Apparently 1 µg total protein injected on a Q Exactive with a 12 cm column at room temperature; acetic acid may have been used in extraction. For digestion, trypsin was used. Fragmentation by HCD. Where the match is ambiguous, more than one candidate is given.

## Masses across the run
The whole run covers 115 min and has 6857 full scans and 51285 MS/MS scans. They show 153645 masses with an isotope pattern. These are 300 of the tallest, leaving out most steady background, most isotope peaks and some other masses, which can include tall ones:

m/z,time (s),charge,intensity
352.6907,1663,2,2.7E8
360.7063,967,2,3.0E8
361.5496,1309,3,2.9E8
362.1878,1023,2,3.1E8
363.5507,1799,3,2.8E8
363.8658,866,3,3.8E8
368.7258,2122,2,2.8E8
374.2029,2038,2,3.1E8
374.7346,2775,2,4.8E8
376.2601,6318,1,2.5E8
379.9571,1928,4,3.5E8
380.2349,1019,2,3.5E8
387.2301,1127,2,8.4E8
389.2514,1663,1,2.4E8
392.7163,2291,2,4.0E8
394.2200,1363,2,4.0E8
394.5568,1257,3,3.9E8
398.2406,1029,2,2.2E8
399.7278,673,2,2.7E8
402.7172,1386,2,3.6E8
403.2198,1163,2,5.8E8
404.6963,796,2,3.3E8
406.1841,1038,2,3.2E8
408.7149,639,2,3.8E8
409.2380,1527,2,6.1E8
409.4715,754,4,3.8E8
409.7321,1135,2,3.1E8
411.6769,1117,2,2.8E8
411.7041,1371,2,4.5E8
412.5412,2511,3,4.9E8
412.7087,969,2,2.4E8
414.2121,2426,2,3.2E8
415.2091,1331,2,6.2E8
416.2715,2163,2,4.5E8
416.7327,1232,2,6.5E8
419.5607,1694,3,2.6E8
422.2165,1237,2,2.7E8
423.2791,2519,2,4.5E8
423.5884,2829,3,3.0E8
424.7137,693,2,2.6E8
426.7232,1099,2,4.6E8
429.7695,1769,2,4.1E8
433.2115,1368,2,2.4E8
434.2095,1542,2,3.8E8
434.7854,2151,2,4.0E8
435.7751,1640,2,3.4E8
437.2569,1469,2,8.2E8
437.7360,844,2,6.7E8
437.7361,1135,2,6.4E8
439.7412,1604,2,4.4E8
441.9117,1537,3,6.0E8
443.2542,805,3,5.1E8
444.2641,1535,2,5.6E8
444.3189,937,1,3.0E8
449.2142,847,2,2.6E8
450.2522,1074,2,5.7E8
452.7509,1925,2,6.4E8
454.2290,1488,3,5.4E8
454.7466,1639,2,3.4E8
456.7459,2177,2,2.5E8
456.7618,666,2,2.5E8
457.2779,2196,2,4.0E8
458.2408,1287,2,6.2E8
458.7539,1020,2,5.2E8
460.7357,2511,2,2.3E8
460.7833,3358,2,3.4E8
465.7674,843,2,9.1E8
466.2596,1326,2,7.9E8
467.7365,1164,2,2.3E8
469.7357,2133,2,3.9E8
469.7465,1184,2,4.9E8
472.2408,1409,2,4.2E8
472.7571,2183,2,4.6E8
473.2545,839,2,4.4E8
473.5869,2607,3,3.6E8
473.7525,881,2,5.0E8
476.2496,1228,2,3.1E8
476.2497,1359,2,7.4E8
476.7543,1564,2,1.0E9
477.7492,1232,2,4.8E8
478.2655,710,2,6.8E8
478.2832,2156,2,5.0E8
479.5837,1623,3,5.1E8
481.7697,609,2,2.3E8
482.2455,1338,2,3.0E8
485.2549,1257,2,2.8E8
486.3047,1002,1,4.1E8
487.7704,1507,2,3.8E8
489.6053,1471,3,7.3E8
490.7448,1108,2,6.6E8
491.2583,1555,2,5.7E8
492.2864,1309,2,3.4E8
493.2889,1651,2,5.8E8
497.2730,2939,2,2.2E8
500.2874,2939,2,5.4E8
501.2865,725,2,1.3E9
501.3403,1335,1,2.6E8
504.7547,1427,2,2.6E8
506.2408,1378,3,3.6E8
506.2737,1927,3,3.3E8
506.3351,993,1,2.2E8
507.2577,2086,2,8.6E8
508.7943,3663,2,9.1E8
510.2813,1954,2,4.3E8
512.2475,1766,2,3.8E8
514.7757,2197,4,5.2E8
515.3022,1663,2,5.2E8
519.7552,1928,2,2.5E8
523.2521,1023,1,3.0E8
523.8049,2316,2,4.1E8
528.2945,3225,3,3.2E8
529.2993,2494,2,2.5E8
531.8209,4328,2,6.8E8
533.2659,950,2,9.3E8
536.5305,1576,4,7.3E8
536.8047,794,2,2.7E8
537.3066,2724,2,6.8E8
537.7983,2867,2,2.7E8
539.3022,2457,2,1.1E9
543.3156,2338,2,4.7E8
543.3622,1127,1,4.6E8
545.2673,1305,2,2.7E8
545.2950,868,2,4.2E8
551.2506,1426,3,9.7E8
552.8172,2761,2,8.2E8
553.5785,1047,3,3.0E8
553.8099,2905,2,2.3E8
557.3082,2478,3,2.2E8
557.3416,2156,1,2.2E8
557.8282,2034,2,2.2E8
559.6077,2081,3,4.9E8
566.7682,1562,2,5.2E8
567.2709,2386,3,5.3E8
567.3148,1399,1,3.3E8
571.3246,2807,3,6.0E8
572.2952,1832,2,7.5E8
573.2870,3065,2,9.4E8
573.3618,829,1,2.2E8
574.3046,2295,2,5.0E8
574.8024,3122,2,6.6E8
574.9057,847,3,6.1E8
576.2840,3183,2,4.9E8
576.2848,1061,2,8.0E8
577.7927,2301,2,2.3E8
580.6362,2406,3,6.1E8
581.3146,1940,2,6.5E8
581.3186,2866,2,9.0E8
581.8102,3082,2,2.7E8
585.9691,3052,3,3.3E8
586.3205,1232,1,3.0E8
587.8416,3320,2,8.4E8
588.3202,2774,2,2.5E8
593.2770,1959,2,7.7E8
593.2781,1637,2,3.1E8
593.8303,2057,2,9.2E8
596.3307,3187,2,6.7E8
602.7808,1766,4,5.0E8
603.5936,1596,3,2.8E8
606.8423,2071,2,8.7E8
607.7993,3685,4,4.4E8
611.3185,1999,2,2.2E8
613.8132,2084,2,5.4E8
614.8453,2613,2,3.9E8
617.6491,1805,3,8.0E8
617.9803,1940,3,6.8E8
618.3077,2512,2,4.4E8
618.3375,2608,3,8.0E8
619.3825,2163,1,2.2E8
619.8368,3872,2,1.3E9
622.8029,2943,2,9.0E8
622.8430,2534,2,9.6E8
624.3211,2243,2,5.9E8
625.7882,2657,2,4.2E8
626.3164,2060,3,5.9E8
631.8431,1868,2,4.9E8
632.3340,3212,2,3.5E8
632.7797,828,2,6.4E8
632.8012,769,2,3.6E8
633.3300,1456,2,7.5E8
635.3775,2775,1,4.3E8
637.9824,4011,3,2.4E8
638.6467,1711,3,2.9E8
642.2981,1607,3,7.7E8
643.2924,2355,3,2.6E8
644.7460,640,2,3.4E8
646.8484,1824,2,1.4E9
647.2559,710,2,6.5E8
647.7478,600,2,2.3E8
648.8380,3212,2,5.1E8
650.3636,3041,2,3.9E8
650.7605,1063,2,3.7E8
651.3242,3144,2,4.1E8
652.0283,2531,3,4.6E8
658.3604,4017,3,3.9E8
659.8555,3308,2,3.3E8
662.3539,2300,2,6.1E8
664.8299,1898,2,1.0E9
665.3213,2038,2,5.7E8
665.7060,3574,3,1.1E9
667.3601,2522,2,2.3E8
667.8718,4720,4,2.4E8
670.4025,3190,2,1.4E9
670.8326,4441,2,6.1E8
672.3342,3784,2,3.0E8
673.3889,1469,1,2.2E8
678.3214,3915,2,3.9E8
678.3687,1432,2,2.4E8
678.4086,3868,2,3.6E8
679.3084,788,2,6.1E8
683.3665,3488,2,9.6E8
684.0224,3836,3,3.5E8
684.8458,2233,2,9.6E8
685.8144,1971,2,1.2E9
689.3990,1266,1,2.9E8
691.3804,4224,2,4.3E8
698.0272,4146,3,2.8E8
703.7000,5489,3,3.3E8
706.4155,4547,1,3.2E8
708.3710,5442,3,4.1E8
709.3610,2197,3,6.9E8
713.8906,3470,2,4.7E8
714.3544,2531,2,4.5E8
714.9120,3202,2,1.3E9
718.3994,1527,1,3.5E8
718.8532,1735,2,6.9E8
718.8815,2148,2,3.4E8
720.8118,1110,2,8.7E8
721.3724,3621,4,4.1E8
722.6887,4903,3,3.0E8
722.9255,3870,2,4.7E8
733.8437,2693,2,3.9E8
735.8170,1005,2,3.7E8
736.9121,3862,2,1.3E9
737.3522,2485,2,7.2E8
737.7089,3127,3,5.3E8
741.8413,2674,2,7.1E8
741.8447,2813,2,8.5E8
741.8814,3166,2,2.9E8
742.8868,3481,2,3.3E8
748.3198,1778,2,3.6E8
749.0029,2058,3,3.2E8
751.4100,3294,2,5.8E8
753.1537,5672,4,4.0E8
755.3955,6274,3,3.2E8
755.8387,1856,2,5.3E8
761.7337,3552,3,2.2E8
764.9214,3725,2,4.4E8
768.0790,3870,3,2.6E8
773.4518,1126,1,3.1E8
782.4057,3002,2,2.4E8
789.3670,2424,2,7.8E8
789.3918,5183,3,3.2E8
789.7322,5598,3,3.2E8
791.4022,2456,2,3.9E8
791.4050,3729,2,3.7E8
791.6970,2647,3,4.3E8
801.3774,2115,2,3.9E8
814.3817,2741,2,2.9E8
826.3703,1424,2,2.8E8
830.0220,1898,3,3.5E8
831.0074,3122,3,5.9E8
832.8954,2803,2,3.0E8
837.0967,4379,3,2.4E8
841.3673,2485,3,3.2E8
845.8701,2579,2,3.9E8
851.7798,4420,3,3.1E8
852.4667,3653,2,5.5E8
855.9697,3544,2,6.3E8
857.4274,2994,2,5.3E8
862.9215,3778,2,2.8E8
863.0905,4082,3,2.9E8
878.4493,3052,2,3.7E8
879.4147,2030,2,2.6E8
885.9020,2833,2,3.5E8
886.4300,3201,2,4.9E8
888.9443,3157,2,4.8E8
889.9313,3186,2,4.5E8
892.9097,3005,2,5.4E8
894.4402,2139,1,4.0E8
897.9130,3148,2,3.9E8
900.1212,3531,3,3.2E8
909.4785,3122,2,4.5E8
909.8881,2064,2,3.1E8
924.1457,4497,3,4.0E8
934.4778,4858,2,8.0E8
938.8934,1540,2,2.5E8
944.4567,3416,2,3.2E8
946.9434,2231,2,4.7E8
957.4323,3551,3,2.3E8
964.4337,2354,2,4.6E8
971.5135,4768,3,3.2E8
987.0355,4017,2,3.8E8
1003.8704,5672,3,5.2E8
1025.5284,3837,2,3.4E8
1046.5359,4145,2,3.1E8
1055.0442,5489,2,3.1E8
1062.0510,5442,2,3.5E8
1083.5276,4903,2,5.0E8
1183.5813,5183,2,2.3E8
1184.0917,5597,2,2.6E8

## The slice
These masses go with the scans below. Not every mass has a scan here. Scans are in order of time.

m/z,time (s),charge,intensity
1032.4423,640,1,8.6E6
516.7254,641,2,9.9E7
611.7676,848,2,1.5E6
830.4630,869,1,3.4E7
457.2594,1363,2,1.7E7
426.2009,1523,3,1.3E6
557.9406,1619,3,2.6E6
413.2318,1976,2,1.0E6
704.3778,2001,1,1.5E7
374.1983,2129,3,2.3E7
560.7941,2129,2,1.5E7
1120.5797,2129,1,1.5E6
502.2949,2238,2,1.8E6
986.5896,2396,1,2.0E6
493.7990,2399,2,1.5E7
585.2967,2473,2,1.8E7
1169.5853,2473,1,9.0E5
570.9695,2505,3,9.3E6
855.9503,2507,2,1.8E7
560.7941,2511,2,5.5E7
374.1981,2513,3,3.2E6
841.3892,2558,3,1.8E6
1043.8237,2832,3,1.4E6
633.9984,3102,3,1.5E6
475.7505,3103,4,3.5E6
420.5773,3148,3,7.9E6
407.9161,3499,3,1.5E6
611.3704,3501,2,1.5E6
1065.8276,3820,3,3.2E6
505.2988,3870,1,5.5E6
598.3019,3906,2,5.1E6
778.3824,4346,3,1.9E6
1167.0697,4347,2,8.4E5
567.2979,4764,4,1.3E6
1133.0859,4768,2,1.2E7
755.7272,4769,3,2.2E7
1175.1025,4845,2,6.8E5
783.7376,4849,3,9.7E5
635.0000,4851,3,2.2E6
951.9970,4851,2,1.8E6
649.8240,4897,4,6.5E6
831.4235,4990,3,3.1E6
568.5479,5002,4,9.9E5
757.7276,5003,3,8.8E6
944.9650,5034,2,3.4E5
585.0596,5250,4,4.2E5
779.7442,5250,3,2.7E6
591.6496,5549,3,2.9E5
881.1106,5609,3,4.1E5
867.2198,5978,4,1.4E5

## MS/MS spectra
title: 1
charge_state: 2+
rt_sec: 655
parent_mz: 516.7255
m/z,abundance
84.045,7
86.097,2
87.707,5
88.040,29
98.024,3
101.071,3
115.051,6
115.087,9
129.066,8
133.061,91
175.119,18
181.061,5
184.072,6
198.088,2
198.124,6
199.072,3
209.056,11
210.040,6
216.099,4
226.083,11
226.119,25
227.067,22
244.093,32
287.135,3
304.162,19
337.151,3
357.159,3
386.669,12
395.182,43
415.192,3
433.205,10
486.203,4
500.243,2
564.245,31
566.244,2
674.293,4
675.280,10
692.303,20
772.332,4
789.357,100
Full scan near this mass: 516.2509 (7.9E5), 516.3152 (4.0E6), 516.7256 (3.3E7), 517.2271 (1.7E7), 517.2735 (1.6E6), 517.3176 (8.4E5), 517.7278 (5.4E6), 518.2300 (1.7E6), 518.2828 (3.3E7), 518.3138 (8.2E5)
Suggested sequence: DQPQMEER
Match probability: 99%
Also possible: -
Annotated peaks: 175.12 -> y1, 304.16 -> y2, 433.21 -> y3, 564.25 -> y4, 692.30 -> y5, 789.36 -> y6, 395.18 -> y6++, 244.09 -> b2, 287.14 -> y2-NH3, 415.19 -> y3-H2O, 674.29 -> y5-H2O, 675.28 -> y5-NH3, 772.33 -> y6-NH3, 386.67 -> y6-NH3++, 226.08 -> b2-H2O, 227.07 -> b2-NH3, 88.04 -> a1, 216.10 -> a2, 198.12 -> internal QP-CO, 226.12 -> internal QP, 357.16 -> internal PQM, 486.20 -> internal PQME, 84.05 -> Imm-E-H2O, 101.07 -> Imm-Q

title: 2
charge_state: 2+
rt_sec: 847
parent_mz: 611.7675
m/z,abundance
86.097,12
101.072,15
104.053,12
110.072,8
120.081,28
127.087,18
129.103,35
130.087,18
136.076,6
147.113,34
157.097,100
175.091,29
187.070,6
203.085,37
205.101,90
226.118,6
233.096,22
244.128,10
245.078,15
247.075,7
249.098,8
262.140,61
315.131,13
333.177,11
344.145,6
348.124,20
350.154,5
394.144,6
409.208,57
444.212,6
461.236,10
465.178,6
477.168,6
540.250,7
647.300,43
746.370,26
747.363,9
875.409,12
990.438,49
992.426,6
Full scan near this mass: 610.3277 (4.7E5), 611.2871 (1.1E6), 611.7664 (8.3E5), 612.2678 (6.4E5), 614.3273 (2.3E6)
Suggested sequence: TMDEVGEQADK
Match probability: 99%
Also possible: -
Annotated peaks: 147.11 -> y1, 262.14 -> y2, 333.18 -> y3, 461.24 -> y4, 647.30 -> y6, 746.37 -> y7, 875.41 -> y8, 990.44 -> y9, 233.10 -> b2, 348.12 -> b3, 477.17 -> b4, 129.10 -> y1-H2O, 130.09 -> y1-NH3, 244.13 -> y2-H2O, 444.21 -> y4-NH3, 205.10 -> a2, 157.10 -> internal VG, 187.07 -> internal GE, 245.08 -> internal DE, 247.08 -> internal MD, 315.13 -> internal GEQ, 344.15 -> internal DEV, 101.07 -> Imm-Q, 104.05 -> Imm-M

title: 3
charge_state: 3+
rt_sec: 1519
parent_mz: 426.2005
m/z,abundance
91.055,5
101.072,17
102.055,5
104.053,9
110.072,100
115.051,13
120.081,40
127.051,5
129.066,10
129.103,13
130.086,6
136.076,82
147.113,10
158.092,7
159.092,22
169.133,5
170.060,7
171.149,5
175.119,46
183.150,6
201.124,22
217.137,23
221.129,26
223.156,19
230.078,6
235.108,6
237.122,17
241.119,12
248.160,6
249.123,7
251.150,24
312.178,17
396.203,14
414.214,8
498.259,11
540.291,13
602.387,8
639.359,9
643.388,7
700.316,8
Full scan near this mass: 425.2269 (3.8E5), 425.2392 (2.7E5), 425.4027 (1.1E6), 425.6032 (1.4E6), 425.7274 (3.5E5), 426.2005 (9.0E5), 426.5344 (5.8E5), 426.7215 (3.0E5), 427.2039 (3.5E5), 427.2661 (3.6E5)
Suggested sequence: HLYYSDWHR
Match probability: 99%
Also possible: -
Annotated peaks: 175.12 -> y1, 312.18 -> y2, 498.26 -> y3, 700.32 -> y5, 251.15 -> b2, 414.21 -> b3, 158.09 -> y1-NH3, 241.12 -> y3-NH3++, 396.20 -> b3-H2O, 223.16 -> a2, 110.07 -> Imm-H, 136.08 -> Imm-Y, 159.09 -> Imm-W

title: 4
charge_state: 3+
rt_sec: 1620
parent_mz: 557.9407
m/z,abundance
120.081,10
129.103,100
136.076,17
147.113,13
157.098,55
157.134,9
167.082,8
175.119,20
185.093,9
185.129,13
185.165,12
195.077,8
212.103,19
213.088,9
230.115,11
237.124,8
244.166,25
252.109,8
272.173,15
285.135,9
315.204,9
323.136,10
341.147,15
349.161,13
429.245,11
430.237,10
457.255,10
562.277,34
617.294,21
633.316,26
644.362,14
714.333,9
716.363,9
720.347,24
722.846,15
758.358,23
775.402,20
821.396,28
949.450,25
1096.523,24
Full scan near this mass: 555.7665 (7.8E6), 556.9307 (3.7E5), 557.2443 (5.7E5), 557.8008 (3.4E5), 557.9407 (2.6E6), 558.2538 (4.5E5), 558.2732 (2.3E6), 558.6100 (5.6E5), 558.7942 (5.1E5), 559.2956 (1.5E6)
Suggested sequence: GVAPNHFQTSAGNCLR
Match probability: 99%
Also possible: -
Annotated peaks: 175.12 -> y1, 562.28 -> y5, 633.32 -> y6, 720.35 -> y7, 821.40 -> y8, 949.45 -> y9, 1096.52 -> y10, 617.29 -> y11++, 722.85 -> y13++, 758.36 -> y14++, 157.10 -> b2, 714.33 -> y13-NH3++, 129.10 -> a2, 212.10 -> internal PN, 230.12 -> internal QT, 252.11 -> internal NH, 285.14 -> internal HF, 349.16 -> internal PNH, 120.08 -> Imm-F

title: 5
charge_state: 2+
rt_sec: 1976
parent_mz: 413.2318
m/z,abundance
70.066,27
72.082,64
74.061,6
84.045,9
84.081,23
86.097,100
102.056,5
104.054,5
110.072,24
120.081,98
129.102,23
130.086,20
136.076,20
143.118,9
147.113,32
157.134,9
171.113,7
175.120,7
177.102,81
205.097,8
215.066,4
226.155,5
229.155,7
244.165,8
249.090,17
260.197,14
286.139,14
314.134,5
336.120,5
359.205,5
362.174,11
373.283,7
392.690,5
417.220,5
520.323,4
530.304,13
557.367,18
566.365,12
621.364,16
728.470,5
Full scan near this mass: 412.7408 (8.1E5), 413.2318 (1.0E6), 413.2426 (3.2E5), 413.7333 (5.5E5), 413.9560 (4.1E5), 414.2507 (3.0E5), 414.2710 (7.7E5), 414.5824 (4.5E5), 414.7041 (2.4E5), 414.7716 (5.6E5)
Suggested sequence: GFTM(ox)ILK
Match probability: 99%
Also possible: -
Annotated peaks: 147.11 -> y1, 260.20 -> y2, 373.28 -> y3, 621.36 -> y5, 205.10 -> b2, 129.10 -> y1-H2O, 130.09 -> y1-NH3, 557.37 -> y5-CH4SO, 177.10 -> a2, 249.09 -> internal TM(ox), 362.17 -> internal TM(ox)I, 74.06 -> Imm-T, 84.08 -> Imm-K-NH3, 86.10 -> Imm-L/I, 104.05 -> Imm-M, 120.08 -> Imm-F

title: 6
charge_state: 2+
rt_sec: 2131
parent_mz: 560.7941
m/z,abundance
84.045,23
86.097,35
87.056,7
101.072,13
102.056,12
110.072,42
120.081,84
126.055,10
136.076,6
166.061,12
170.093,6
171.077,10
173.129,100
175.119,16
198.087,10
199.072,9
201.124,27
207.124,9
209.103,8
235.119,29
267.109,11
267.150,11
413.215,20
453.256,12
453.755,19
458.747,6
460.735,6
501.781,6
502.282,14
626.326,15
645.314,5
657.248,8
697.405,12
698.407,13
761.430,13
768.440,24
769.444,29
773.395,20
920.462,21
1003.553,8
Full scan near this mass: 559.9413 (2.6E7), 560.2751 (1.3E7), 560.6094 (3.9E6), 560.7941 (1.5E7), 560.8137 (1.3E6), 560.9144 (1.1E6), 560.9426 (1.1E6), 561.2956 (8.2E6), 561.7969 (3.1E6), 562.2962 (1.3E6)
Suggested sequence: SLFFNVHEK
Match probability: 95%
Also possible: -
Annotated peaks: 413.22 -> y3, 626.33 -> y5, 773.40 -> y6, 920.46 -> y7, 460.74 -> y7++, 201.12 -> b2, 173.13 -> a2, 267.11 -> internal HE, 84.05 -> Imm-E-H2O, 86.10 -> Imm-L/I, 87.06 -> Imm-N, 102.06 -> Imm-E, 110.07 -> Imm-H, 120.08 -> Imm-F

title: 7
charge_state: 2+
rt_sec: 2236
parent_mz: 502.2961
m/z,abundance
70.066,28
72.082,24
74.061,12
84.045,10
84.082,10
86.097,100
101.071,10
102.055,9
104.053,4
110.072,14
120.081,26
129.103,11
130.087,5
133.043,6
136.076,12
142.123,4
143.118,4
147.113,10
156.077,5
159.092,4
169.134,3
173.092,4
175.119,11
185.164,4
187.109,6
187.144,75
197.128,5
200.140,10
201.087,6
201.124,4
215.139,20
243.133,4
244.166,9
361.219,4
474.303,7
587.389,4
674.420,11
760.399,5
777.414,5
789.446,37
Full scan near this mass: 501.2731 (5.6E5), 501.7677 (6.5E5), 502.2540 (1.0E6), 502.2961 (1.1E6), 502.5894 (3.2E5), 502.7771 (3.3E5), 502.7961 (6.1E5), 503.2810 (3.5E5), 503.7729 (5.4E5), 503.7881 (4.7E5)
Suggested sequence: TIDSLIVSR
Match probability: 90%
Also possible: -
Annotated peaks: 175.12 -> y1, 361.22 -> y3, 474.30 -> y4, 587.39 -> y5, 674.42 -> y6, 789.45 -> y7, 215.14 -> b2, 197.13 -> b2-H2O, 74.06 -> a1, 187.14 -> a2, 187.11 -> internal VS, 201.12 -> internal SL, 72.08 -> Imm-V, 86.10 -> Imm-L/I

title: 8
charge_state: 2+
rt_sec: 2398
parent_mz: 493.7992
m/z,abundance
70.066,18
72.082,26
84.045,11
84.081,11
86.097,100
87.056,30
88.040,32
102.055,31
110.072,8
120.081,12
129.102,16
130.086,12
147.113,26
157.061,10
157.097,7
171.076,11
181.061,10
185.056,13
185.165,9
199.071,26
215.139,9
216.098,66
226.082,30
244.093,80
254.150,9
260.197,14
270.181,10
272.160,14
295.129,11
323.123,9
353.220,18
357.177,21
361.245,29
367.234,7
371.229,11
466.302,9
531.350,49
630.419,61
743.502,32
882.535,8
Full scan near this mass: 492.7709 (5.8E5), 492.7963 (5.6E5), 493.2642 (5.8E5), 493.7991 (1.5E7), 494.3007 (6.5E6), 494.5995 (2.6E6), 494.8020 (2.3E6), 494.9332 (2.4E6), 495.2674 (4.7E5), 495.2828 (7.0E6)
Suggested sequence: NEIVGITIK
Match probability: 99%
Also possible: -
Annotated peaks: 147.11 -> y1, 260.20 -> y2, 361.25 -> y3, 531.35 -> y5, 630.42 -> y6, 743.50 -> y7, 244.09 -> b2, 357.18 -> b3, 129.10 -> y1-H2O, 130.09 -> y1-NH3, 226.08 -> b2-H2O, 87.06 -> a1, 216.10 -> a2, 157.10 -> internal VG, 215.14 -> internal IT, 254.15 -> internal GIT-H2O, 270.18 -> internal IVG, 272.16 -> internal GIT, 371.23 -> internal VGIT, 72.08 -> Imm-V, 84.05 -> Imm-E-H2O, 84.08 -> Imm-K-NH3, 86.10 -> Imm-L/I, 102.06 -> Imm-E

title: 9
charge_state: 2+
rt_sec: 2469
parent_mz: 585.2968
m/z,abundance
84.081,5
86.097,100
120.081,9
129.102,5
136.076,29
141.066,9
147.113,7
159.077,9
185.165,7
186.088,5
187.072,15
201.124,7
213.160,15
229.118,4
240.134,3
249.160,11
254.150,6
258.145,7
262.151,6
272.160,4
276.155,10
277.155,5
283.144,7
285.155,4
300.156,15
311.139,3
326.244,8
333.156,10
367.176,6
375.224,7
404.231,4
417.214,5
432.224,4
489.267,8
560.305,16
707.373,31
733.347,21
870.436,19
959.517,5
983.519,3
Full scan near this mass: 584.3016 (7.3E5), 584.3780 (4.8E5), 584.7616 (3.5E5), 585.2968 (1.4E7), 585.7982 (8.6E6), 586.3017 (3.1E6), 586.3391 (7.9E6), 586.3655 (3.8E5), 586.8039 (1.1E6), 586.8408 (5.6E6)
Suggested sequence: ADLYFANVEK
Match probability: 99%
Also possible: -
Annotated peaks: 147.11 -> y1, 276.16 -> y2, 375.22 -> y3, 489.27 -> y4, 560.31 -> y5, 707.37 -> y6, 870.44 -> y7, 983.52 -> y8, 187.07 -> b2, 300.16 -> b3, 129.10 -> y1-H2O, 258.15 -> y2-H2O, 159.08 -> a2, 272.16 -> a3, 186.09 -> internal AN, 201.12 -> internal DL-CO, 229.12 -> internal DL, 249.16 -> internal LY-CO, 277.16 -> internal LY, 283.14 -> internal YF-CO, 285.16 -> internal ANV, 311.14 -> internal YF, 333.16 -> internal FAN, 432.22 -> internal FANV, 84.08 -> Imm-K-NH3, 86.10 -> Imm-L/I, 120.08 -> Imm-F, 136.08 -> Imm-Y

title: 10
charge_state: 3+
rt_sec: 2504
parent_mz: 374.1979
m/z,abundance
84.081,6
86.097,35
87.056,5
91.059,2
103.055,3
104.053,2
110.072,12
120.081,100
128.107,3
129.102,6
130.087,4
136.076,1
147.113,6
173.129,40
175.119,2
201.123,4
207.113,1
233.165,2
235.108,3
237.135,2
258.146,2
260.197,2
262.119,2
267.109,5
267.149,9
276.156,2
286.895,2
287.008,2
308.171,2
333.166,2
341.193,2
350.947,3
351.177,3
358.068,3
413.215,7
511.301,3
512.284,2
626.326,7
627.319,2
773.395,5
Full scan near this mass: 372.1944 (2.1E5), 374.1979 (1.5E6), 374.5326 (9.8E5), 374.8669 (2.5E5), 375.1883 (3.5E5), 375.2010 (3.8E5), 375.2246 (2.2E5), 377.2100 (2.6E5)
The same neutral mass as scan 6, in a different charge state, but 6 min later. Recurring here: scan 6's b2, y3, y5 and y6.
Suggested sequence: SLFFNVHEK
Match probability: 99%
Also possible: -
Annotated peaks: 147.11 -> y1, 276.16 -> y2, 413.22 -> y3, 207.11 -> y3++, 512.28 -> y4, 626.33 -> y5, 773.40 -> y6, 201.12 -> b2, 129.10 -> y1-H2O, 130.09 -> y1-NH3, 258.15 -> y2-H2O, 173.13 -> a2, 237.14 -> internal VH, 262.12 -> internal FN, 267.11 -> internal HE, 351.18 -> internal NVH, 84.08 -> Imm-K-NH3, 86.10 -> Imm-L/I, 87.06 -> Imm-N, 110.07 -> Imm-H, 120.08 -> Imm-F

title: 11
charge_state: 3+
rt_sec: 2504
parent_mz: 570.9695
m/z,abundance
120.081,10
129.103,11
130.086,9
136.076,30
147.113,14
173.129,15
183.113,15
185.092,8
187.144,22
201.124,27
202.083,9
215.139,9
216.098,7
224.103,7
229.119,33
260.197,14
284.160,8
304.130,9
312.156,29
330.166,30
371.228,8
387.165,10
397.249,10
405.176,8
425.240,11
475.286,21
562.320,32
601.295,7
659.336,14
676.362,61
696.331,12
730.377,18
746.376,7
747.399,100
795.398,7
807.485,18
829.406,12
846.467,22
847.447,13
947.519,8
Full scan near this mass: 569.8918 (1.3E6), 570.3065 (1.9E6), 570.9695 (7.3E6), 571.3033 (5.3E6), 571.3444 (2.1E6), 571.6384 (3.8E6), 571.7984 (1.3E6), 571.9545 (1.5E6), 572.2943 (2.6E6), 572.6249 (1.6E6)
Suggested sequence: LDTIYGTTVANSSQLK
Match probability: 99%
Also possible: -
Annotated peaks: 147.11 -> y1, 260.20 -> y2, 475.29 -> y4, 562.32 -> y5, 676.36 -> y6, 747.40 -> y7, 846.47 -> y8, 947.52 -> y9, 229.12 -> b2, 330.17 -> b3, 129.10 -> y1-H2O, 130.09 -> y1-NH3, 371.23 -> y3-NH3, 659.34 -> y6-NH3, 730.38 -> y7-NH3, 312.16 -> b3-H2O, 425.24 -> b4-H2O, 746.38 -> b7-H2O, 201.12 -> a2, 187.14 -> internal TI-CO, 202.08 -> internal NS, 215.14 -> internal TI, 216.10 -> internal SQ, 136.08 -> Imm-Y

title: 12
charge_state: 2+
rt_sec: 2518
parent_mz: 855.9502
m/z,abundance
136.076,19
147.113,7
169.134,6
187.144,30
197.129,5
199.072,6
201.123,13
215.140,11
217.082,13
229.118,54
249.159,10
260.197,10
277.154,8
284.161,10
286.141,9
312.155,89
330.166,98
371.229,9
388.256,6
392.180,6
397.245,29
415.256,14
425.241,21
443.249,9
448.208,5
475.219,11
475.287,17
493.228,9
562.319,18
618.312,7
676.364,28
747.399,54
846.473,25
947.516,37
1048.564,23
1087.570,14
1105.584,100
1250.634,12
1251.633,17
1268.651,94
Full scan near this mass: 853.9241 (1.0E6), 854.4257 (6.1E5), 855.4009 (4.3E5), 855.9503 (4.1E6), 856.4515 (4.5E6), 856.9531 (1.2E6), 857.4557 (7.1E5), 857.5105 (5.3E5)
Same neutral mass as scan 11, at another charge and at about the same time. The peaks in common include scan 11's y1, y2, y4, y5, y6, y7, y8 and y9.
Suggested sequence: LDTIYGTTVANSSQLK
Match probability: 99%
Also possible: -
Annotated peaks: 147.11 -> y1, 260.20 -> y2, 388.26 -> y3, 475.29 -> y4, 562.32 -> y5, 676.36 -> y6, 747.40 -> y7, 846.47 -> y8, 947.52 -> y9, 1048.56 -> y10, 1105.58 -> y11, 1268.65 -> y12, 229.12 -> b2, 330.17 -> b3, 443.25 -> b4, 371.23 -> y3-NH3, 1087.57 -> y11-H2O, 1250.63 -> y12-H2O, 1251.63 -> y12-NH3, 312.16 -> b3-H2O, 425.24 -> b4-H2O, 201.12 -> a2, 415.26 -> a4, 187.14 -> internal TI-CO, 197.13 -> internal TI-H2O, 199.07 -> internal DT-H2O, 215.14 -> internal TI, 217.08 -> internal DT, 249.16 -> internal IY-CO, 277.15 -> internal IY, 493.23 -> internal DTIY, 136.08 -> Imm-Y

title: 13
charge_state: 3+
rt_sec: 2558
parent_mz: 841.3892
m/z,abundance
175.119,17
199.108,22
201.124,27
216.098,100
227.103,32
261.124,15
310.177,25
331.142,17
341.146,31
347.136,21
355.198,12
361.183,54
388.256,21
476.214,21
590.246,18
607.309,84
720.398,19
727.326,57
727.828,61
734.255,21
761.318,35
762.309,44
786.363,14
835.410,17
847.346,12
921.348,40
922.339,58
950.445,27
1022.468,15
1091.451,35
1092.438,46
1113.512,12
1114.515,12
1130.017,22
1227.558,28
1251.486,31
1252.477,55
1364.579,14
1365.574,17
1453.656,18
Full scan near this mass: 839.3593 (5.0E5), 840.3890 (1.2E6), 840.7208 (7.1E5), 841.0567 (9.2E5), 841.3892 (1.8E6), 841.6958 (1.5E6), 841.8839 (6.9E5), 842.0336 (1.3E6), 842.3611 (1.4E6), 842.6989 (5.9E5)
Suggested sequence: YPSQVEERPYTMENYEDAGLK selected as M+3
Match probability: 60%
Also possible: -
Annotated peaks: 388.26 -> y4, 1022.47 -> y17++, 1130.02 -> y19++, 261.12 -> b2, 476.21 -> b4

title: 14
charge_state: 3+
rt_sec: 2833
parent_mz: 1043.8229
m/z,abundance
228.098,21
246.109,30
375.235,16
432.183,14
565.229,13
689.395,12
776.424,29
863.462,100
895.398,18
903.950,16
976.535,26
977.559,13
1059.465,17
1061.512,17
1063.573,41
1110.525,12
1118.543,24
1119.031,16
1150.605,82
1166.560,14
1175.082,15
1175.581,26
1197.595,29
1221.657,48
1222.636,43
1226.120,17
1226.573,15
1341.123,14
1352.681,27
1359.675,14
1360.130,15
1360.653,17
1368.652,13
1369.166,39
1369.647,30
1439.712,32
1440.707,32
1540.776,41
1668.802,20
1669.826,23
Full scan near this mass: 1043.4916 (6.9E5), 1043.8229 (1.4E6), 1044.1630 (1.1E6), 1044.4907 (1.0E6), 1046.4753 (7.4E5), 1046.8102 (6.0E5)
Suggested sequence: TGSFGDNTLNNTTHQTSMASSLSSTNVSLR selected as M+1
Match probability: 70%
Also possible: TGSFGDNTLN(deam)NTTHQTSMASSLSSTNVSLR, 15%; TGSFGDN(deam)TLNNTTHQTSMASSLSSTNVSLR, 10%
Annotated peaks for the leading candidate: 375.24 -> y3, 689.40 -> y6, 776.42 -> y7, 863.46 -> y8, 976.54 -> y9, 1063.57 -> y10, 1150.61 -> y11, 1221.66 -> y12, 1352.68 -> y13, 1439.71 -> y14, 1540.78 -> y15, 1668.80 -> y16, 1061.51 -> y20++, 1118.54 -> y21++, 1175.08 -> y22++, 1368.65 -> y26++, 246.11 -> b3, 565.23 -> b6, 1166.56 -> y22-NH3++, 1360.13 -> y26-NH3++, 228.10 -> b3-H2O, 432.18 -> b5-H2O, 1175.58 -> y22++ isotope, 1440.71 -> y14 isotope

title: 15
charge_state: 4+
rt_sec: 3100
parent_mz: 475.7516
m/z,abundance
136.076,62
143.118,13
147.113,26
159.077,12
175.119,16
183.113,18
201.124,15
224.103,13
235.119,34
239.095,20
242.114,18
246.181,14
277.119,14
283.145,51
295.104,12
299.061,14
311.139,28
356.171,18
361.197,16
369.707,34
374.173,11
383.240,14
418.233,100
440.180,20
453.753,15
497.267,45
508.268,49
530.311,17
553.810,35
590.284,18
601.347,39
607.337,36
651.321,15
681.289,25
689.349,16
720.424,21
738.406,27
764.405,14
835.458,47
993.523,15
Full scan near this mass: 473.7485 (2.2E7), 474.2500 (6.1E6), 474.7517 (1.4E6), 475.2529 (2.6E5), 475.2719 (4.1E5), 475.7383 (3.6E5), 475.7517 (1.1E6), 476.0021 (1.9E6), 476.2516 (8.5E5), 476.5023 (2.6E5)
Suggested sequence: YFEPSGLLSAPHAFHVK
Match probability: 99%
Also possible: -
Annotated peaks: 147.11 -> y1, 246.18 -> y2, 383.24 -> y3, 530.31 -> y4, 601.35 -> y5, 738.41 -> y6, 369.71 -> y6++, 835.46 -> y7, 418.23 -> y7++, 453.75 -> y8++, 993.52 -> y9, 497.27 -> y9++, 553.81 -> y10++, 311.14 -> b2, 440.18 -> b3, 681.29 -> b6, 361.20 -> y6-NH3++, 283.15 -> a2, 159.08 -> internal SA, 183.11 -> internal LS-H2O, 201.12 -> internal LS, 224.10 -> internal PSG-H2O, 235.12 -> internal PH, 242.11 -> internal PSG, 277.12 -> internal FE, 356.17 -> internal HAF, 374.17 -> internal FEP, 590.28 -> internal PHAFH, 689.35 -> internal PHAFHV, 136.08 -> Imm-Y

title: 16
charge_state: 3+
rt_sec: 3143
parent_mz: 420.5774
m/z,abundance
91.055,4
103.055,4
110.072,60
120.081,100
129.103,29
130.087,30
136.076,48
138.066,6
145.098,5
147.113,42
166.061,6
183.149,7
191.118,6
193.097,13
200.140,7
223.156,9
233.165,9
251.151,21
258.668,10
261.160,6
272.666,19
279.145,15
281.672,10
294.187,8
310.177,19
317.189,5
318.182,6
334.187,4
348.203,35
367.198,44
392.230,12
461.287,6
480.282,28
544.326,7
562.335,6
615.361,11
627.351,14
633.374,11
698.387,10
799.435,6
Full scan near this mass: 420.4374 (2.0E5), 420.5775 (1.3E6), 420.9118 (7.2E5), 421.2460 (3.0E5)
Suggested sequence: PIHLTAFLGYK
Match probability: 99%
Also possible: -
Annotated peaks: 147.11 -> y1, 310.18 -> y2, 367.20 -> y3, 480.28 -> y4, 627.35 -> y5, 698.39 -> y6, 799.44 -> y7, 348.20 -> b3, 461.29 -> b4, 562.34 -> b5, 281.67 -> b5++, 633.37 -> b6, 317.19 -> b6++, 129.10 -> y1-H2O, 130.09 -> y1-NH3, 544.33 -> b5-H2O, 272.67 -> b5-H2O++, 615.36 -> b6-H2O, 183.15 -> a2, 223.16 -> internal IH-CO, 233.17 -> internal FL-CO, 251.15 -> internal IH, 261.16 -> internal FL, 318.18 -> internal FLG, 110.07 -> Imm-H, 120.08 -> Imm-F, 136.08 -> Imm-Y

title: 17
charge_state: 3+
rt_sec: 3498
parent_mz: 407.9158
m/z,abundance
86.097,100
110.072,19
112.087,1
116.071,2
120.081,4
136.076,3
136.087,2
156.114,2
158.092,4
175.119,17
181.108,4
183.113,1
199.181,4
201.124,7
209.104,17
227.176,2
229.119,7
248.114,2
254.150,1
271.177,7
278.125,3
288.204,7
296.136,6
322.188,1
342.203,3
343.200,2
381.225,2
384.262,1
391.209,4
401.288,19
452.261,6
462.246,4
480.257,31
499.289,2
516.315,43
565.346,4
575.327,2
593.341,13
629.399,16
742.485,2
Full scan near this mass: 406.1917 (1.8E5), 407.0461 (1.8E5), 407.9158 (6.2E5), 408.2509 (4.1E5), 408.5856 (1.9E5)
Suggested sequence: HASLALIDILR
Match probability: 99%
Also possible: -
Annotated peaks: 175.12 -> y1, 288.20 -> y2, 401.29 -> y3, 516.32 -> y4, 629.40 -> y5, 742.49 -> y6, 209.10 -> b2, 296.14 -> b3, 480.26 -> b5, 593.34 -> b6, 158.09 -> y1-NH3, 271.18 -> y2-NH3, 384.26 -> y3-NH3, 499.29 -> y4-NH3, 278.13 -> b3-H2O, 391.21 -> b4-H2O, 462.25 -> b5-H2O, 575.33 -> b6-H2O, 181.11 -> a2, 452.26 -> a5, 565.35 -> a6, 183.11 -> internal SL-H2O, 199.18 -> internal LI-CO, 201.12 -> internal SL, 227.18 -> internal LI, 229.12 -> internal ID, 342.20 -> internal LID, 343.20 -> internal ASLA, 86.10 -> Imm-L/I, 110.07 -> Imm-H, 112.09 -> Imm-R-NH3

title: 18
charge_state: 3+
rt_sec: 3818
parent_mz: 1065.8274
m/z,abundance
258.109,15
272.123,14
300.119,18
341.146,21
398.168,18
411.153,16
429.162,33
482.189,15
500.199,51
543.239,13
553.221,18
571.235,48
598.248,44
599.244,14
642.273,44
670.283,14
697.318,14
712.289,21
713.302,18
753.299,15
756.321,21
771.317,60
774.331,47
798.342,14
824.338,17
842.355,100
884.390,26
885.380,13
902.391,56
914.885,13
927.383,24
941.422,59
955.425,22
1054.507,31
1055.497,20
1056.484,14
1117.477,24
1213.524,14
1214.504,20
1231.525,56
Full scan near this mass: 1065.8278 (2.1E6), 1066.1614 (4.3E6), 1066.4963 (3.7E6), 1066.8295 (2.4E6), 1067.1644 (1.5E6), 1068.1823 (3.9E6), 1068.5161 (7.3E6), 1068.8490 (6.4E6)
Suggested sequence: EFEDGPVQSQNPNEGAEVVIPDSEAAAEAVP
Match probability: 60%
Also possible: -
Annotated peaks: 1056.48 -> y11, 774.33 -> b7, 902.39 -> b8, 1117.48 -> b10, 1231.53 -> b11, 941.42 -> y10-H2O, 756.32 -> b7-H2O, 884.39 -> b8-H2O, 1213.52 -> b11-H2O, 1214.50 -> b11-NH3, 258.11 -> internal EGA, 272.12 -> internal EAA, 300.12 -> internal PDS, 341.15 -> internal PNE, 398.17 -> internal PNEG, 429.16 -> internal PDSE, 500.20 -> internal PDSEA, 571.24 -> internal PDSEAA, 598.25 -> internal PNEGAE

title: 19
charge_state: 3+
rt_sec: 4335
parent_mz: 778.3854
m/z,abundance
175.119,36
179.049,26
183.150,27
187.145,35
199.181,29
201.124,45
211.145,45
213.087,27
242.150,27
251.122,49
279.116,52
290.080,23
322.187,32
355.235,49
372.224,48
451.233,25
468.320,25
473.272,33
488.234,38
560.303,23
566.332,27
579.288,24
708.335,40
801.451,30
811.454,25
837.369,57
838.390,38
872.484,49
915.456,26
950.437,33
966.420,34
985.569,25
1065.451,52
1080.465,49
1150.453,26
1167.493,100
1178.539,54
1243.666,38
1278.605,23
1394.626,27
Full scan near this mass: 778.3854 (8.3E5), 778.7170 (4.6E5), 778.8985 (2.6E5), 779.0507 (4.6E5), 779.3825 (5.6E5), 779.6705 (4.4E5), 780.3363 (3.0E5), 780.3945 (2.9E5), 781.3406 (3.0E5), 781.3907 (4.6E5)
Suggested sequence: TGSLEPLIQNLSNEEEQEFR
Match probability: 99%
Also possible: -
Annotated peaks: 175.12 -> y1, 322.19 -> y2, 451.23 -> y3, 579.29 -> y4, 708.34 -> y5, 837.37 -> y6, 966.42 -> y7, 1080.47 -> y8, 1167.49 -> y9, 1394.63 -> y11, 488.23 -> b5, 811.45 -> b8, 1150.45 -> y9-NH3, 355.24 -> internal LIQ, 566.33 -> internal PLIQN

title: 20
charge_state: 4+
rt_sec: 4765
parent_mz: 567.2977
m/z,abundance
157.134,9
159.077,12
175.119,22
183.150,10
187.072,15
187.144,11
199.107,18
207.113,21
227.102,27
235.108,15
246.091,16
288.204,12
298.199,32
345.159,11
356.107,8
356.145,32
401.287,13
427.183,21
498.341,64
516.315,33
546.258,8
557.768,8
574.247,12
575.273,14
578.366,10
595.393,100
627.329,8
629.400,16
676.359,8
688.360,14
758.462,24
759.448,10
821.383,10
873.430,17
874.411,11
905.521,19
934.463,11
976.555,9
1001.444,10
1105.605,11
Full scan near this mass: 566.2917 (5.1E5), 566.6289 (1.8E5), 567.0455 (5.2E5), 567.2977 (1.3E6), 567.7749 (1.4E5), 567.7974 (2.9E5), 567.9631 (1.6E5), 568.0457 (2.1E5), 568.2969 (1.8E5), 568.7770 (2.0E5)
Suggested sequence: AYVGEFPGIPEEAFYPPIIR selected as M+1
Match probability: 99%
Also possible: -
Annotated peaks: 175.12 -> y1, 288.20 -> y2, 401.29 -> y3, 498.34 -> y4, 595.39 -> y5, 298.20 -> y5++, 758.46 -> y6, 905.52 -> y7, 976.56 -> y8, 1105.61 -> y9, 235.11 -> b2, 821.38 -> b8, 934.46 -> b9, 578.37 -> y5-NH3, 207.11 -> a2, 159.08 -> internal GE-CO, 187.07 -> internal GE, 199.11 -> internal PE-CO, 227.10 -> internal PE, 356.15 -> internal PEE, 427.18 -> internal PEEA, 574.25 -> internal PEEAF

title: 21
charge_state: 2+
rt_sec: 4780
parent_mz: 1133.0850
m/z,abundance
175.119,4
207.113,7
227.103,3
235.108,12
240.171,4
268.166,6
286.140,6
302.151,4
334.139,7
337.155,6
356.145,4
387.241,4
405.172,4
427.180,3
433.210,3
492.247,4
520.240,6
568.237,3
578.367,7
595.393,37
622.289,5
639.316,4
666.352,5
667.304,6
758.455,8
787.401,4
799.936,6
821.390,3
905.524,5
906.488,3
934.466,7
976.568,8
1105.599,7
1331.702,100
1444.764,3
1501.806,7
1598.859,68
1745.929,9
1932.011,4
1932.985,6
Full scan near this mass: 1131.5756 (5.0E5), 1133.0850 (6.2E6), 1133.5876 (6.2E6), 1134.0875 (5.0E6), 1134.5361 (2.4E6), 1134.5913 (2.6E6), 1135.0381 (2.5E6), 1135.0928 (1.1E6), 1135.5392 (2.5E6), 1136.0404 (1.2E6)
Suggested sequence: AYVGEFPGIPEEAFYPPIIR
Match probability: 99%
Also possible: -
Annotated peaks: 175.12 -> y1, 595.39 -> y5, 758.46 -> y6, 905.52 -> y7, 976.57 -> y8, 1105.60 -> y9, 1331.70 -> y11, 666.35 -> y11++, 1501.81 -> y13, 1598.86 -> y14, 799.94 -> y14++, 1745.93 -> y15, 235.11 -> b2, 520.24 -> b5, 667.30 -> b6, 821.39 -> b8, 934.47 -> b9, 578.37 -> y5-NH3, 207.11 -> a2, 492.25 -> a5, 639.32 -> a6, 227.10 -> internal PE, 268.17 -> internal PGI, 286.14 -> internal VGE, 302.15 -> internal FPG, 334.14 -> internal GEF, 356.15 -> internal PEE, 427.18 -> internal PEEA, 433.21 -> internal VGEF

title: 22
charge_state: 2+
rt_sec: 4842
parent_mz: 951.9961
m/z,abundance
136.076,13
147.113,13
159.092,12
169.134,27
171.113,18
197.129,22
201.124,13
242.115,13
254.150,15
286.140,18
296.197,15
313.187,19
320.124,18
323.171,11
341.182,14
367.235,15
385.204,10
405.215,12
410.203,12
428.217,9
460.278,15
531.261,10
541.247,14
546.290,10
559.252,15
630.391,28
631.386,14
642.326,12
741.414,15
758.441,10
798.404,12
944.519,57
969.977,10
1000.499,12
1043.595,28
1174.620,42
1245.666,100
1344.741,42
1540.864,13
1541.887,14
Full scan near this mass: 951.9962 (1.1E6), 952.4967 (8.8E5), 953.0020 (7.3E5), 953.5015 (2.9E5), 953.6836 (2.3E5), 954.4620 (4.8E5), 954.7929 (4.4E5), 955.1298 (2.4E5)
Suggested sequence: MSSGPVVAMVWQGLDVVK
Match probability: 99%
Also possible: -
Annotated peaks: 147.11 -> y1, 460.28 -> y4, 630.39 -> y6, 758.44 -> y7, 944.52 -> y8, 1043.60 -> y9, 1174.62 -> y10, 1245.67 -> y11, 1344.74 -> y12, 1540.86 -> y14, 559.25 -> b6, 741.41 -> y7-NH3, 541.25 -> b6-H2O, 531.26 -> a6, 169.13 -> internal PV-CO, 171.11 -> internal VA, 197.13 -> internal PV, 242.12 -> internal SGP, 254.15 -> internal GPV, 286.14 -> internal GLD, 296.20 -> internal PVV, 341.18 -> internal SGPV, 367.24 -> internal PVVA, 159.09 -> Imm-W

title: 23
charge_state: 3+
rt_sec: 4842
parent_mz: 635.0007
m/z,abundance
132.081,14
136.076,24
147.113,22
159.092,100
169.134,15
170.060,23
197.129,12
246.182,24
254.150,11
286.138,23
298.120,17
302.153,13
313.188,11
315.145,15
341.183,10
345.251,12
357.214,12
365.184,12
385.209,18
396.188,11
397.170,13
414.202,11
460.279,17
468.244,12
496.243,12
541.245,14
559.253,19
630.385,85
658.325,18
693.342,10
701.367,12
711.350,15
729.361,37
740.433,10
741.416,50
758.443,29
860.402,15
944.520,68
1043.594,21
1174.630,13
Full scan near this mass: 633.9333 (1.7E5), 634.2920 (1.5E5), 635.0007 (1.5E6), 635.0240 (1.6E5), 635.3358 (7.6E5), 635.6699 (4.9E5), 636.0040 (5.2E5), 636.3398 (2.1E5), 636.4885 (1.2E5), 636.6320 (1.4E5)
The same neutral mass as scan 22, at another charge and at about the same time. The peaks in common include that scan's b6, y1, y4, y6, y7, y8, y9 and y10.
Suggested sequence: MSSGPVVAMVWQGLDVVK
Match probability: 99%
Also possible: -
Annotated peaks: 147.11 -> y1, 246.18 -> y2, 345.25 -> y3, 460.28 -> y4, 630.39 -> y6, 758.44 -> y7, 944.52 -> y8, 1043.59 -> y9, 1174.63 -> y10, 559.25 -> b6, 658.33 -> b7, 729.36 -> b8, 860.40 -> b9, 740.43 -> y7-H2O, 741.42 -> y7-NH3, 541.25 -> b6-H2O, 711.35 -> b8-H2O, 701.37 -> a8, 169.13 -> internal PV-CO, 197.13 -> internal PV, 254.15 -> internal GPV, 302.15 -> internal VAM, 315.15 -> internal WQ, 341.18 -> internal SGPV, 385.21 -> internal GLDV, 414.20 -> internal QGLD, 159.09 -> Imm-W

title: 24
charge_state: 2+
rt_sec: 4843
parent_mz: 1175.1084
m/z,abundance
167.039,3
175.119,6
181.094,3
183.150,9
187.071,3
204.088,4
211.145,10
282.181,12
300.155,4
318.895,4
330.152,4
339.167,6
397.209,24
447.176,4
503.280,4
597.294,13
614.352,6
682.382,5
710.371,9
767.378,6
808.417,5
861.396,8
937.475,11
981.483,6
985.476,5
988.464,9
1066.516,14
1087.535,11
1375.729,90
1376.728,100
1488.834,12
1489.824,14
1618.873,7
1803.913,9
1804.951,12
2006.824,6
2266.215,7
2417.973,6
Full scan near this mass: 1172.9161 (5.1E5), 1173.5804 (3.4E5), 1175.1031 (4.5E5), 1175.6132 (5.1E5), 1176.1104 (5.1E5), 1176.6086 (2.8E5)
Suggested sequence: YTPLADAEIPLVEGLSNVYER
Match probability: 90%
Also possible: -
Annotated peaks: 175.12 -> y1, 767.38 -> y6, 937.48 -> y8, 1066.52 -> y9, 1375.73 -> y12, 1488.83 -> y13, 1803.91 -> y16, 861.40 -> b8, 282.18 -> internal PLA, 300.16 -> internal LAD, 397.21 -> internal PLAD, 1376.73 -> y12 isotope

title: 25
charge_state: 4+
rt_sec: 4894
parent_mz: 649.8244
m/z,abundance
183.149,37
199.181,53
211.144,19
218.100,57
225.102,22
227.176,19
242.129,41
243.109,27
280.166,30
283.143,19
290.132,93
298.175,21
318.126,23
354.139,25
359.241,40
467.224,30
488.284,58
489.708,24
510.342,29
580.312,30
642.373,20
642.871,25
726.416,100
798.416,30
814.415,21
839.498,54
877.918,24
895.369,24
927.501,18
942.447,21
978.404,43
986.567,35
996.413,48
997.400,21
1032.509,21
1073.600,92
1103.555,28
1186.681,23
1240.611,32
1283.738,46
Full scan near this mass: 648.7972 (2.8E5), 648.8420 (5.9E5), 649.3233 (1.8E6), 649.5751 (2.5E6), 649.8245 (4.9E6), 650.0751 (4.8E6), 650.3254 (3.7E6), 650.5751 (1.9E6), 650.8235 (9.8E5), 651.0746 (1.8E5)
Suggested sequence: WMPNADHSSWTPLSFISEHLLK
Match probability: 90%
Also possible: -
Annotated peaks: 510.34 -> y4, 726.42 -> y6, 839.50 -> y7, 986.57 -> y8, 1073.60 -> y9, 1186.68 -> y10, 1283.74 -> y11, 642.37 -> y11++, 318.13 -> b2, 290.13 -> a2, 280.17 -> internal PLS-H2O, 283.14 -> internal PNA, 298.18 -> internal PLS, 354.14 -> internal SEH, 467.22 -> internal ISEH, 642.87 -> y11++ isotope

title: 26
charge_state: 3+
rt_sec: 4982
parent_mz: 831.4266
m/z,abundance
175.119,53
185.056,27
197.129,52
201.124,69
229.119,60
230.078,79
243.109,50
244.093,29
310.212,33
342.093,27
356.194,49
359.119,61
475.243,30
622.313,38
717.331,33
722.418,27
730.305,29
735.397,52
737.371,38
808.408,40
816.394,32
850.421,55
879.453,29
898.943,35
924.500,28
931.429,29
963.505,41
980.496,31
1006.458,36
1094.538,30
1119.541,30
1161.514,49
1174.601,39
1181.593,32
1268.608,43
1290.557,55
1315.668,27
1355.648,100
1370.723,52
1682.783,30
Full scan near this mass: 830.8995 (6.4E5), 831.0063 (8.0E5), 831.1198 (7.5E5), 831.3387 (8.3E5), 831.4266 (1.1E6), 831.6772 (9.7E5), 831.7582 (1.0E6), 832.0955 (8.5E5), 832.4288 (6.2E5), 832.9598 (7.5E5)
Suggested sequence: EVINQILGGNVSSSMIDLFYHR
Match probability: 99%
Also possible: -
Annotated peaks: 175.12 -> y1, 475.24 -> y3, 622.31 -> y4, 735.40 -> y5, 850.42 -> y6, 963.51 -> y7, 1094.54 -> y8, 1181.59 -> y9, 1268.61 -> y10, 1355.65 -> y11, 1682.78 -> y15, 229.12 -> b2, 201.12 -> a2, 356.19 -> internal INQ
Further peaks fit a co-eluting peptide: DNEFMTADNYETEDVEEFHR (3+, m/z 831.01): 230.08 -> b2, 359.12 -> b3, 717.33 -> y5, 931.43 -> y7, 1161.51 -> y9, 1290.56 -> y10

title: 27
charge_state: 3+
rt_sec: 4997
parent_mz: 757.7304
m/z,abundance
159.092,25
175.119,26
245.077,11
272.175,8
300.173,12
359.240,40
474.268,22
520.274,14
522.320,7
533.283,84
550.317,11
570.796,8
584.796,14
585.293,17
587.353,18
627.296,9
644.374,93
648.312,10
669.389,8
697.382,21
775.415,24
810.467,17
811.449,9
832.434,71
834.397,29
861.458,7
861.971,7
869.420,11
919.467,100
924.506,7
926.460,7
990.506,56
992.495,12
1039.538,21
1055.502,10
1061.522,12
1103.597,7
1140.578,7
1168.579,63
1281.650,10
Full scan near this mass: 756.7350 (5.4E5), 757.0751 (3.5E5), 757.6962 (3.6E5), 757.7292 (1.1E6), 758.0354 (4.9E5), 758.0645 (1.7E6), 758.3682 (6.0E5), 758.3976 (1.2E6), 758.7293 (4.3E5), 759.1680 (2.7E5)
Suggested sequence: IWLHFLNDELASGMGLDALR
Match probability: 90%
Also possible: -
Annotated peaks: 175.12 -> y1, 359.24 -> y3, 474.27 -> y4, 587.35 -> y5, 644.37 -> y6, 775.42 -> y7, 832.43 -> y8, 919.47 -> y9, 990.51 -> y10, 1103.60 -> y11, 300.17 -> b2, 550.32 -> b4, 697.38 -> b5, 810.47 -> b6, 924.51 -> b7, 1039.54 -> b8, 520.27 -> b8++, 1168.58 -> b9, 584.80 -> b9++, 992.50 -> b18++, 834.40 -> b15-NH3++, 272.18 -> a2, 522.32 -> a4, 669.39 -> a5, 245.08 -> internal DE, 159.09 -> Imm-W, 585.29 -> b9++ isotope

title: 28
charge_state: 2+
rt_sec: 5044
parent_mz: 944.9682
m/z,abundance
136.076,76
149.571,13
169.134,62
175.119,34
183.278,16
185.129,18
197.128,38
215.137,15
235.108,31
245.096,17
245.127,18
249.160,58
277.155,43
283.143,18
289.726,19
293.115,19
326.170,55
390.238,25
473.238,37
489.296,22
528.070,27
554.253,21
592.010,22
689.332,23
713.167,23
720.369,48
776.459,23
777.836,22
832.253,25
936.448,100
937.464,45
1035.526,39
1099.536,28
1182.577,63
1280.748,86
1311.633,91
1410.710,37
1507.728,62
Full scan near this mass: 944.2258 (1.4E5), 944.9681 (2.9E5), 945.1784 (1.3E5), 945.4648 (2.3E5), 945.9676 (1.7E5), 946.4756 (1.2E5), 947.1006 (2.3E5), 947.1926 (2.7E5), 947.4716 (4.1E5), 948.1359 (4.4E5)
Suggested sequence: FSFPVEFVSETMLAER
Match probability: 99%
Also possible: -
Annotated peaks: 175.12 -> y1, 720.37 -> y6, 936.45 -> y8, 1035.53 -> y9, 1182.58 -> y10, 1311.63 -> y11, 1410.71 -> y12, 1507.73 -> y13, 235.11 -> b2, 689.33 -> b6-H2O, 326.17 -> internal PVE, 473.24 -> internal FPVE

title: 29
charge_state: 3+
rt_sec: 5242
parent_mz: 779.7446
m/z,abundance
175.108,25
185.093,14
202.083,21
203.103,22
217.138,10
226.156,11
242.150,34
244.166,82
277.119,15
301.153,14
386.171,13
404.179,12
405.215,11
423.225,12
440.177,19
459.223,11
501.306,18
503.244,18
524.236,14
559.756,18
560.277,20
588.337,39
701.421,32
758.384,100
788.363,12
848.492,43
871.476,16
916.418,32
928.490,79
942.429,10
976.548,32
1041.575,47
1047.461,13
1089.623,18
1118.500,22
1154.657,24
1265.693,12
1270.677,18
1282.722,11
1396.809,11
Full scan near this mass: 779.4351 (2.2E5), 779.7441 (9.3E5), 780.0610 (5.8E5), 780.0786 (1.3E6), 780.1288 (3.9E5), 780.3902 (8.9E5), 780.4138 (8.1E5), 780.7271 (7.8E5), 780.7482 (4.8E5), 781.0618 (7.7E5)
Suggested sequence: TTSNVFEYLQLLGLPTHFEK
Match probability: 99%
Also possible: -
Annotated peaks: 423.23 -> y3, 560.28 -> y4, 758.38 -> y6, 871.48 -> y7, 928.49 -> y8, 1041.58 -> y9, 1154.66 -> y10, 1282.72 -> y11, 203.10 -> b2, 404.18 -> b4, 503.24 -> b5, 942.43 -> b8, 405.22 -> y3-H2O, 1265.69 -> y11-NH3, 185.09 -> b2-H2O, 386.17 -> b4-H2O, 175.11 -> a2, 202.08 -> internal SN, 242.15 -> internal LQ, 277.12 -> internal FE, 301.15 -> internal SNV
Further peaks fit a co-eluting peptide: VAMQDATAQMAMLQFISSGLPK (3+, m/z 780.06): 244.17 -> y2, 501.31 -> y5, 588.34 -> y6, 701.42 -> y7, 788.36 -> b8, 848.49 -> y8, 916.42 -> b9, 976.55 -> y9, 1047.46 -> b10, 1118.50 -> b11

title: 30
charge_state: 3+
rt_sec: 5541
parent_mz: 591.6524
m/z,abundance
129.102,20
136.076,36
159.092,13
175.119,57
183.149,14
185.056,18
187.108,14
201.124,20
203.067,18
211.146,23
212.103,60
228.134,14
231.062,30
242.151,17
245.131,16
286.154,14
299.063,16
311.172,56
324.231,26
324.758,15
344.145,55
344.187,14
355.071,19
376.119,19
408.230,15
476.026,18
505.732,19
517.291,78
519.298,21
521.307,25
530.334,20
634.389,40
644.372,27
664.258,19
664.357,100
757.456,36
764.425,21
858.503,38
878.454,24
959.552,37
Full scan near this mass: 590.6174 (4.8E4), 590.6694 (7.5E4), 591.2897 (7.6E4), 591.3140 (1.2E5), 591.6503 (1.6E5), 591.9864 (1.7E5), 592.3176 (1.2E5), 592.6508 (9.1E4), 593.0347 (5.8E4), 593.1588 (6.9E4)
Suggested sequence: DDLIGTAQTTLNELLR
Match probability: 99%
Also possible: -
Annotated peaks: 175.12 -> y1, 530.33 -> y4, 644.37 -> y5, 757.46 -> y6, 858.50 -> y7, 959.55 -> y8, 231.06 -> b2, 344.15 -> b3, 203.07 -> a2

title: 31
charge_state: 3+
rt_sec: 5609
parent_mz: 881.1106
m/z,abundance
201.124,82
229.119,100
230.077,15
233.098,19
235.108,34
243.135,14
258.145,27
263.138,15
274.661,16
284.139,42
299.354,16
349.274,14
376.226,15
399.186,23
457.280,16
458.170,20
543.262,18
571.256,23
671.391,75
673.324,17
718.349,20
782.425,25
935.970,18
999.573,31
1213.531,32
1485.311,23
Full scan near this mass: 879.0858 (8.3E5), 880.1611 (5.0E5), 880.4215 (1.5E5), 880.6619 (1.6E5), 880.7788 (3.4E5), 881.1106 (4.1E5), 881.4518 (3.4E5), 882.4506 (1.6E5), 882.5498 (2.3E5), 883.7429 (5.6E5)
Suggested sequence: unassigned

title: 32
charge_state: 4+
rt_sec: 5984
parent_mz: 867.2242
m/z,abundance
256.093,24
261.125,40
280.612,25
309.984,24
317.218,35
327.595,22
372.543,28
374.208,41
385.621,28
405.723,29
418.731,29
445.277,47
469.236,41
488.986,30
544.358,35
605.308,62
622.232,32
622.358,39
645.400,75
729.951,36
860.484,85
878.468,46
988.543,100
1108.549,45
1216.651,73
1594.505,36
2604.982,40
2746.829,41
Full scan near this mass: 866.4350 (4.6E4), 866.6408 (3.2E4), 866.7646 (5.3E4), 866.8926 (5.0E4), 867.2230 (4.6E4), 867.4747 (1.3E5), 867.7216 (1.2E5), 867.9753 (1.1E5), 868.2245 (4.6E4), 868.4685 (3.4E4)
Suggested sequence: IFPSITPEELSATTPYLYLLDIQSQTVQGLK
Match probability: 60%
Also possible: -
Annotated peaks: 317.22 -> y3, 445.28 -> y4, 860.48 -> y8, 988.54 -> y9, 1216.65 -> y11, 374.21 -> internal PYL

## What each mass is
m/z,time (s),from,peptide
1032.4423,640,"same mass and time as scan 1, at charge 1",DQPQMEER
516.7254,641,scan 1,DQPQMEER
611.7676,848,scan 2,TMDEVGEQADK
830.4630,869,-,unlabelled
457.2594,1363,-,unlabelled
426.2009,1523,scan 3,HLYYSDWHR
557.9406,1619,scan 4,GVAPNHFQTSAGNCLR
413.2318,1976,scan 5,GFTM(ox)ILK
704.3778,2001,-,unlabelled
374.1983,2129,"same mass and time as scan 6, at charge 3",SLFFNVHEK
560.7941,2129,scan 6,SLFFNVHEK
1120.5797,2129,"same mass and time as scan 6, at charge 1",SLFFNVHEK
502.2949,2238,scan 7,TIDSLIVSR
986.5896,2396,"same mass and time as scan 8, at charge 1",NEIVGITIK
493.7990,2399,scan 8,NEIVGITIK
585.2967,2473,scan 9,ADLYFANVEK
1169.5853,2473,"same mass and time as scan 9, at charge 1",ADLYFANVEK
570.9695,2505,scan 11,LDTIYGTTVANSSQLK
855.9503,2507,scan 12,LDTIYGTTVANSSQLK
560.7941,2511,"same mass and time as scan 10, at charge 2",SLFFNVHEK
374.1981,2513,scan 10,SLFFNVHEK
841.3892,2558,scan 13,YPSQVEERPYTMENYEDAGLK selected as M+3 (uncertain)
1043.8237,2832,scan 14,TGSFGDNTLNNTTHQTSMASSLSSTNVSLR selected as M+1 (uncertain)
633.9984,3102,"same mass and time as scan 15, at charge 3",YFEPSGLLSAPHAFHVK
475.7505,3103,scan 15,YFEPSGLLSAPHAFHVK
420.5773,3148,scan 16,PIHLTAFLGYK
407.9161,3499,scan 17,HASLALIDILR
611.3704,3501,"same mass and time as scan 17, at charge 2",HASLALIDILR
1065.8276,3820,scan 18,EFEDGPVQSQNPNEGAEVVIPDSEAAAEAVP (uncertain)
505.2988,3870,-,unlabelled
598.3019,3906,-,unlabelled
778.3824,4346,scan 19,TGSLEPLIQNLSNEEEQEFR
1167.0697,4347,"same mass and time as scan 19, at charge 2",TGSLEPLIQNLSNEEEQEFR
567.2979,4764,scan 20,AYVGEFPGIPEEAFYPPIIR selected as M+1
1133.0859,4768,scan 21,AYVGEFPGIPEEAFYPPIIR
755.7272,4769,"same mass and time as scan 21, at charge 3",AYVGEFPGIPEEAFYPPIIR
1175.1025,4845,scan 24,YTPLADAEIPLVEGLSNVYER
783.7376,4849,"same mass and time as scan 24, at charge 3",YTPLADAEIPLVEGLSNVYER
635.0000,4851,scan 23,MSSGPVVAMVWQGLDVVK
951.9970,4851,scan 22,MSSGPVVAMVWQGLDVVK
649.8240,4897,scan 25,WMPNADHSSWTPLSFISEHLLK
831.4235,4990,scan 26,EVINQILGGNVSSSMIDLFYHR
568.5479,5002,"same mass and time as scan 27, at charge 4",IWLHFLNDELASGMGLDALR
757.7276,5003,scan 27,IWLHFLNDELASGMGLDALR
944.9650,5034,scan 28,FSFPVEFVSETMLAER
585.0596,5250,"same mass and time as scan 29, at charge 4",TTSNVFEYLQLLGLPTHFEK
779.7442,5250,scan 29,TTSNVFEYLQLLGLPTHFEK
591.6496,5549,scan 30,DDLIGTAQTTLNELLR
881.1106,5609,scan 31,unlabelled
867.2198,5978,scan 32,IFPSITPEELSATTPYLYLLDIQSQTVQGLK (uncertain)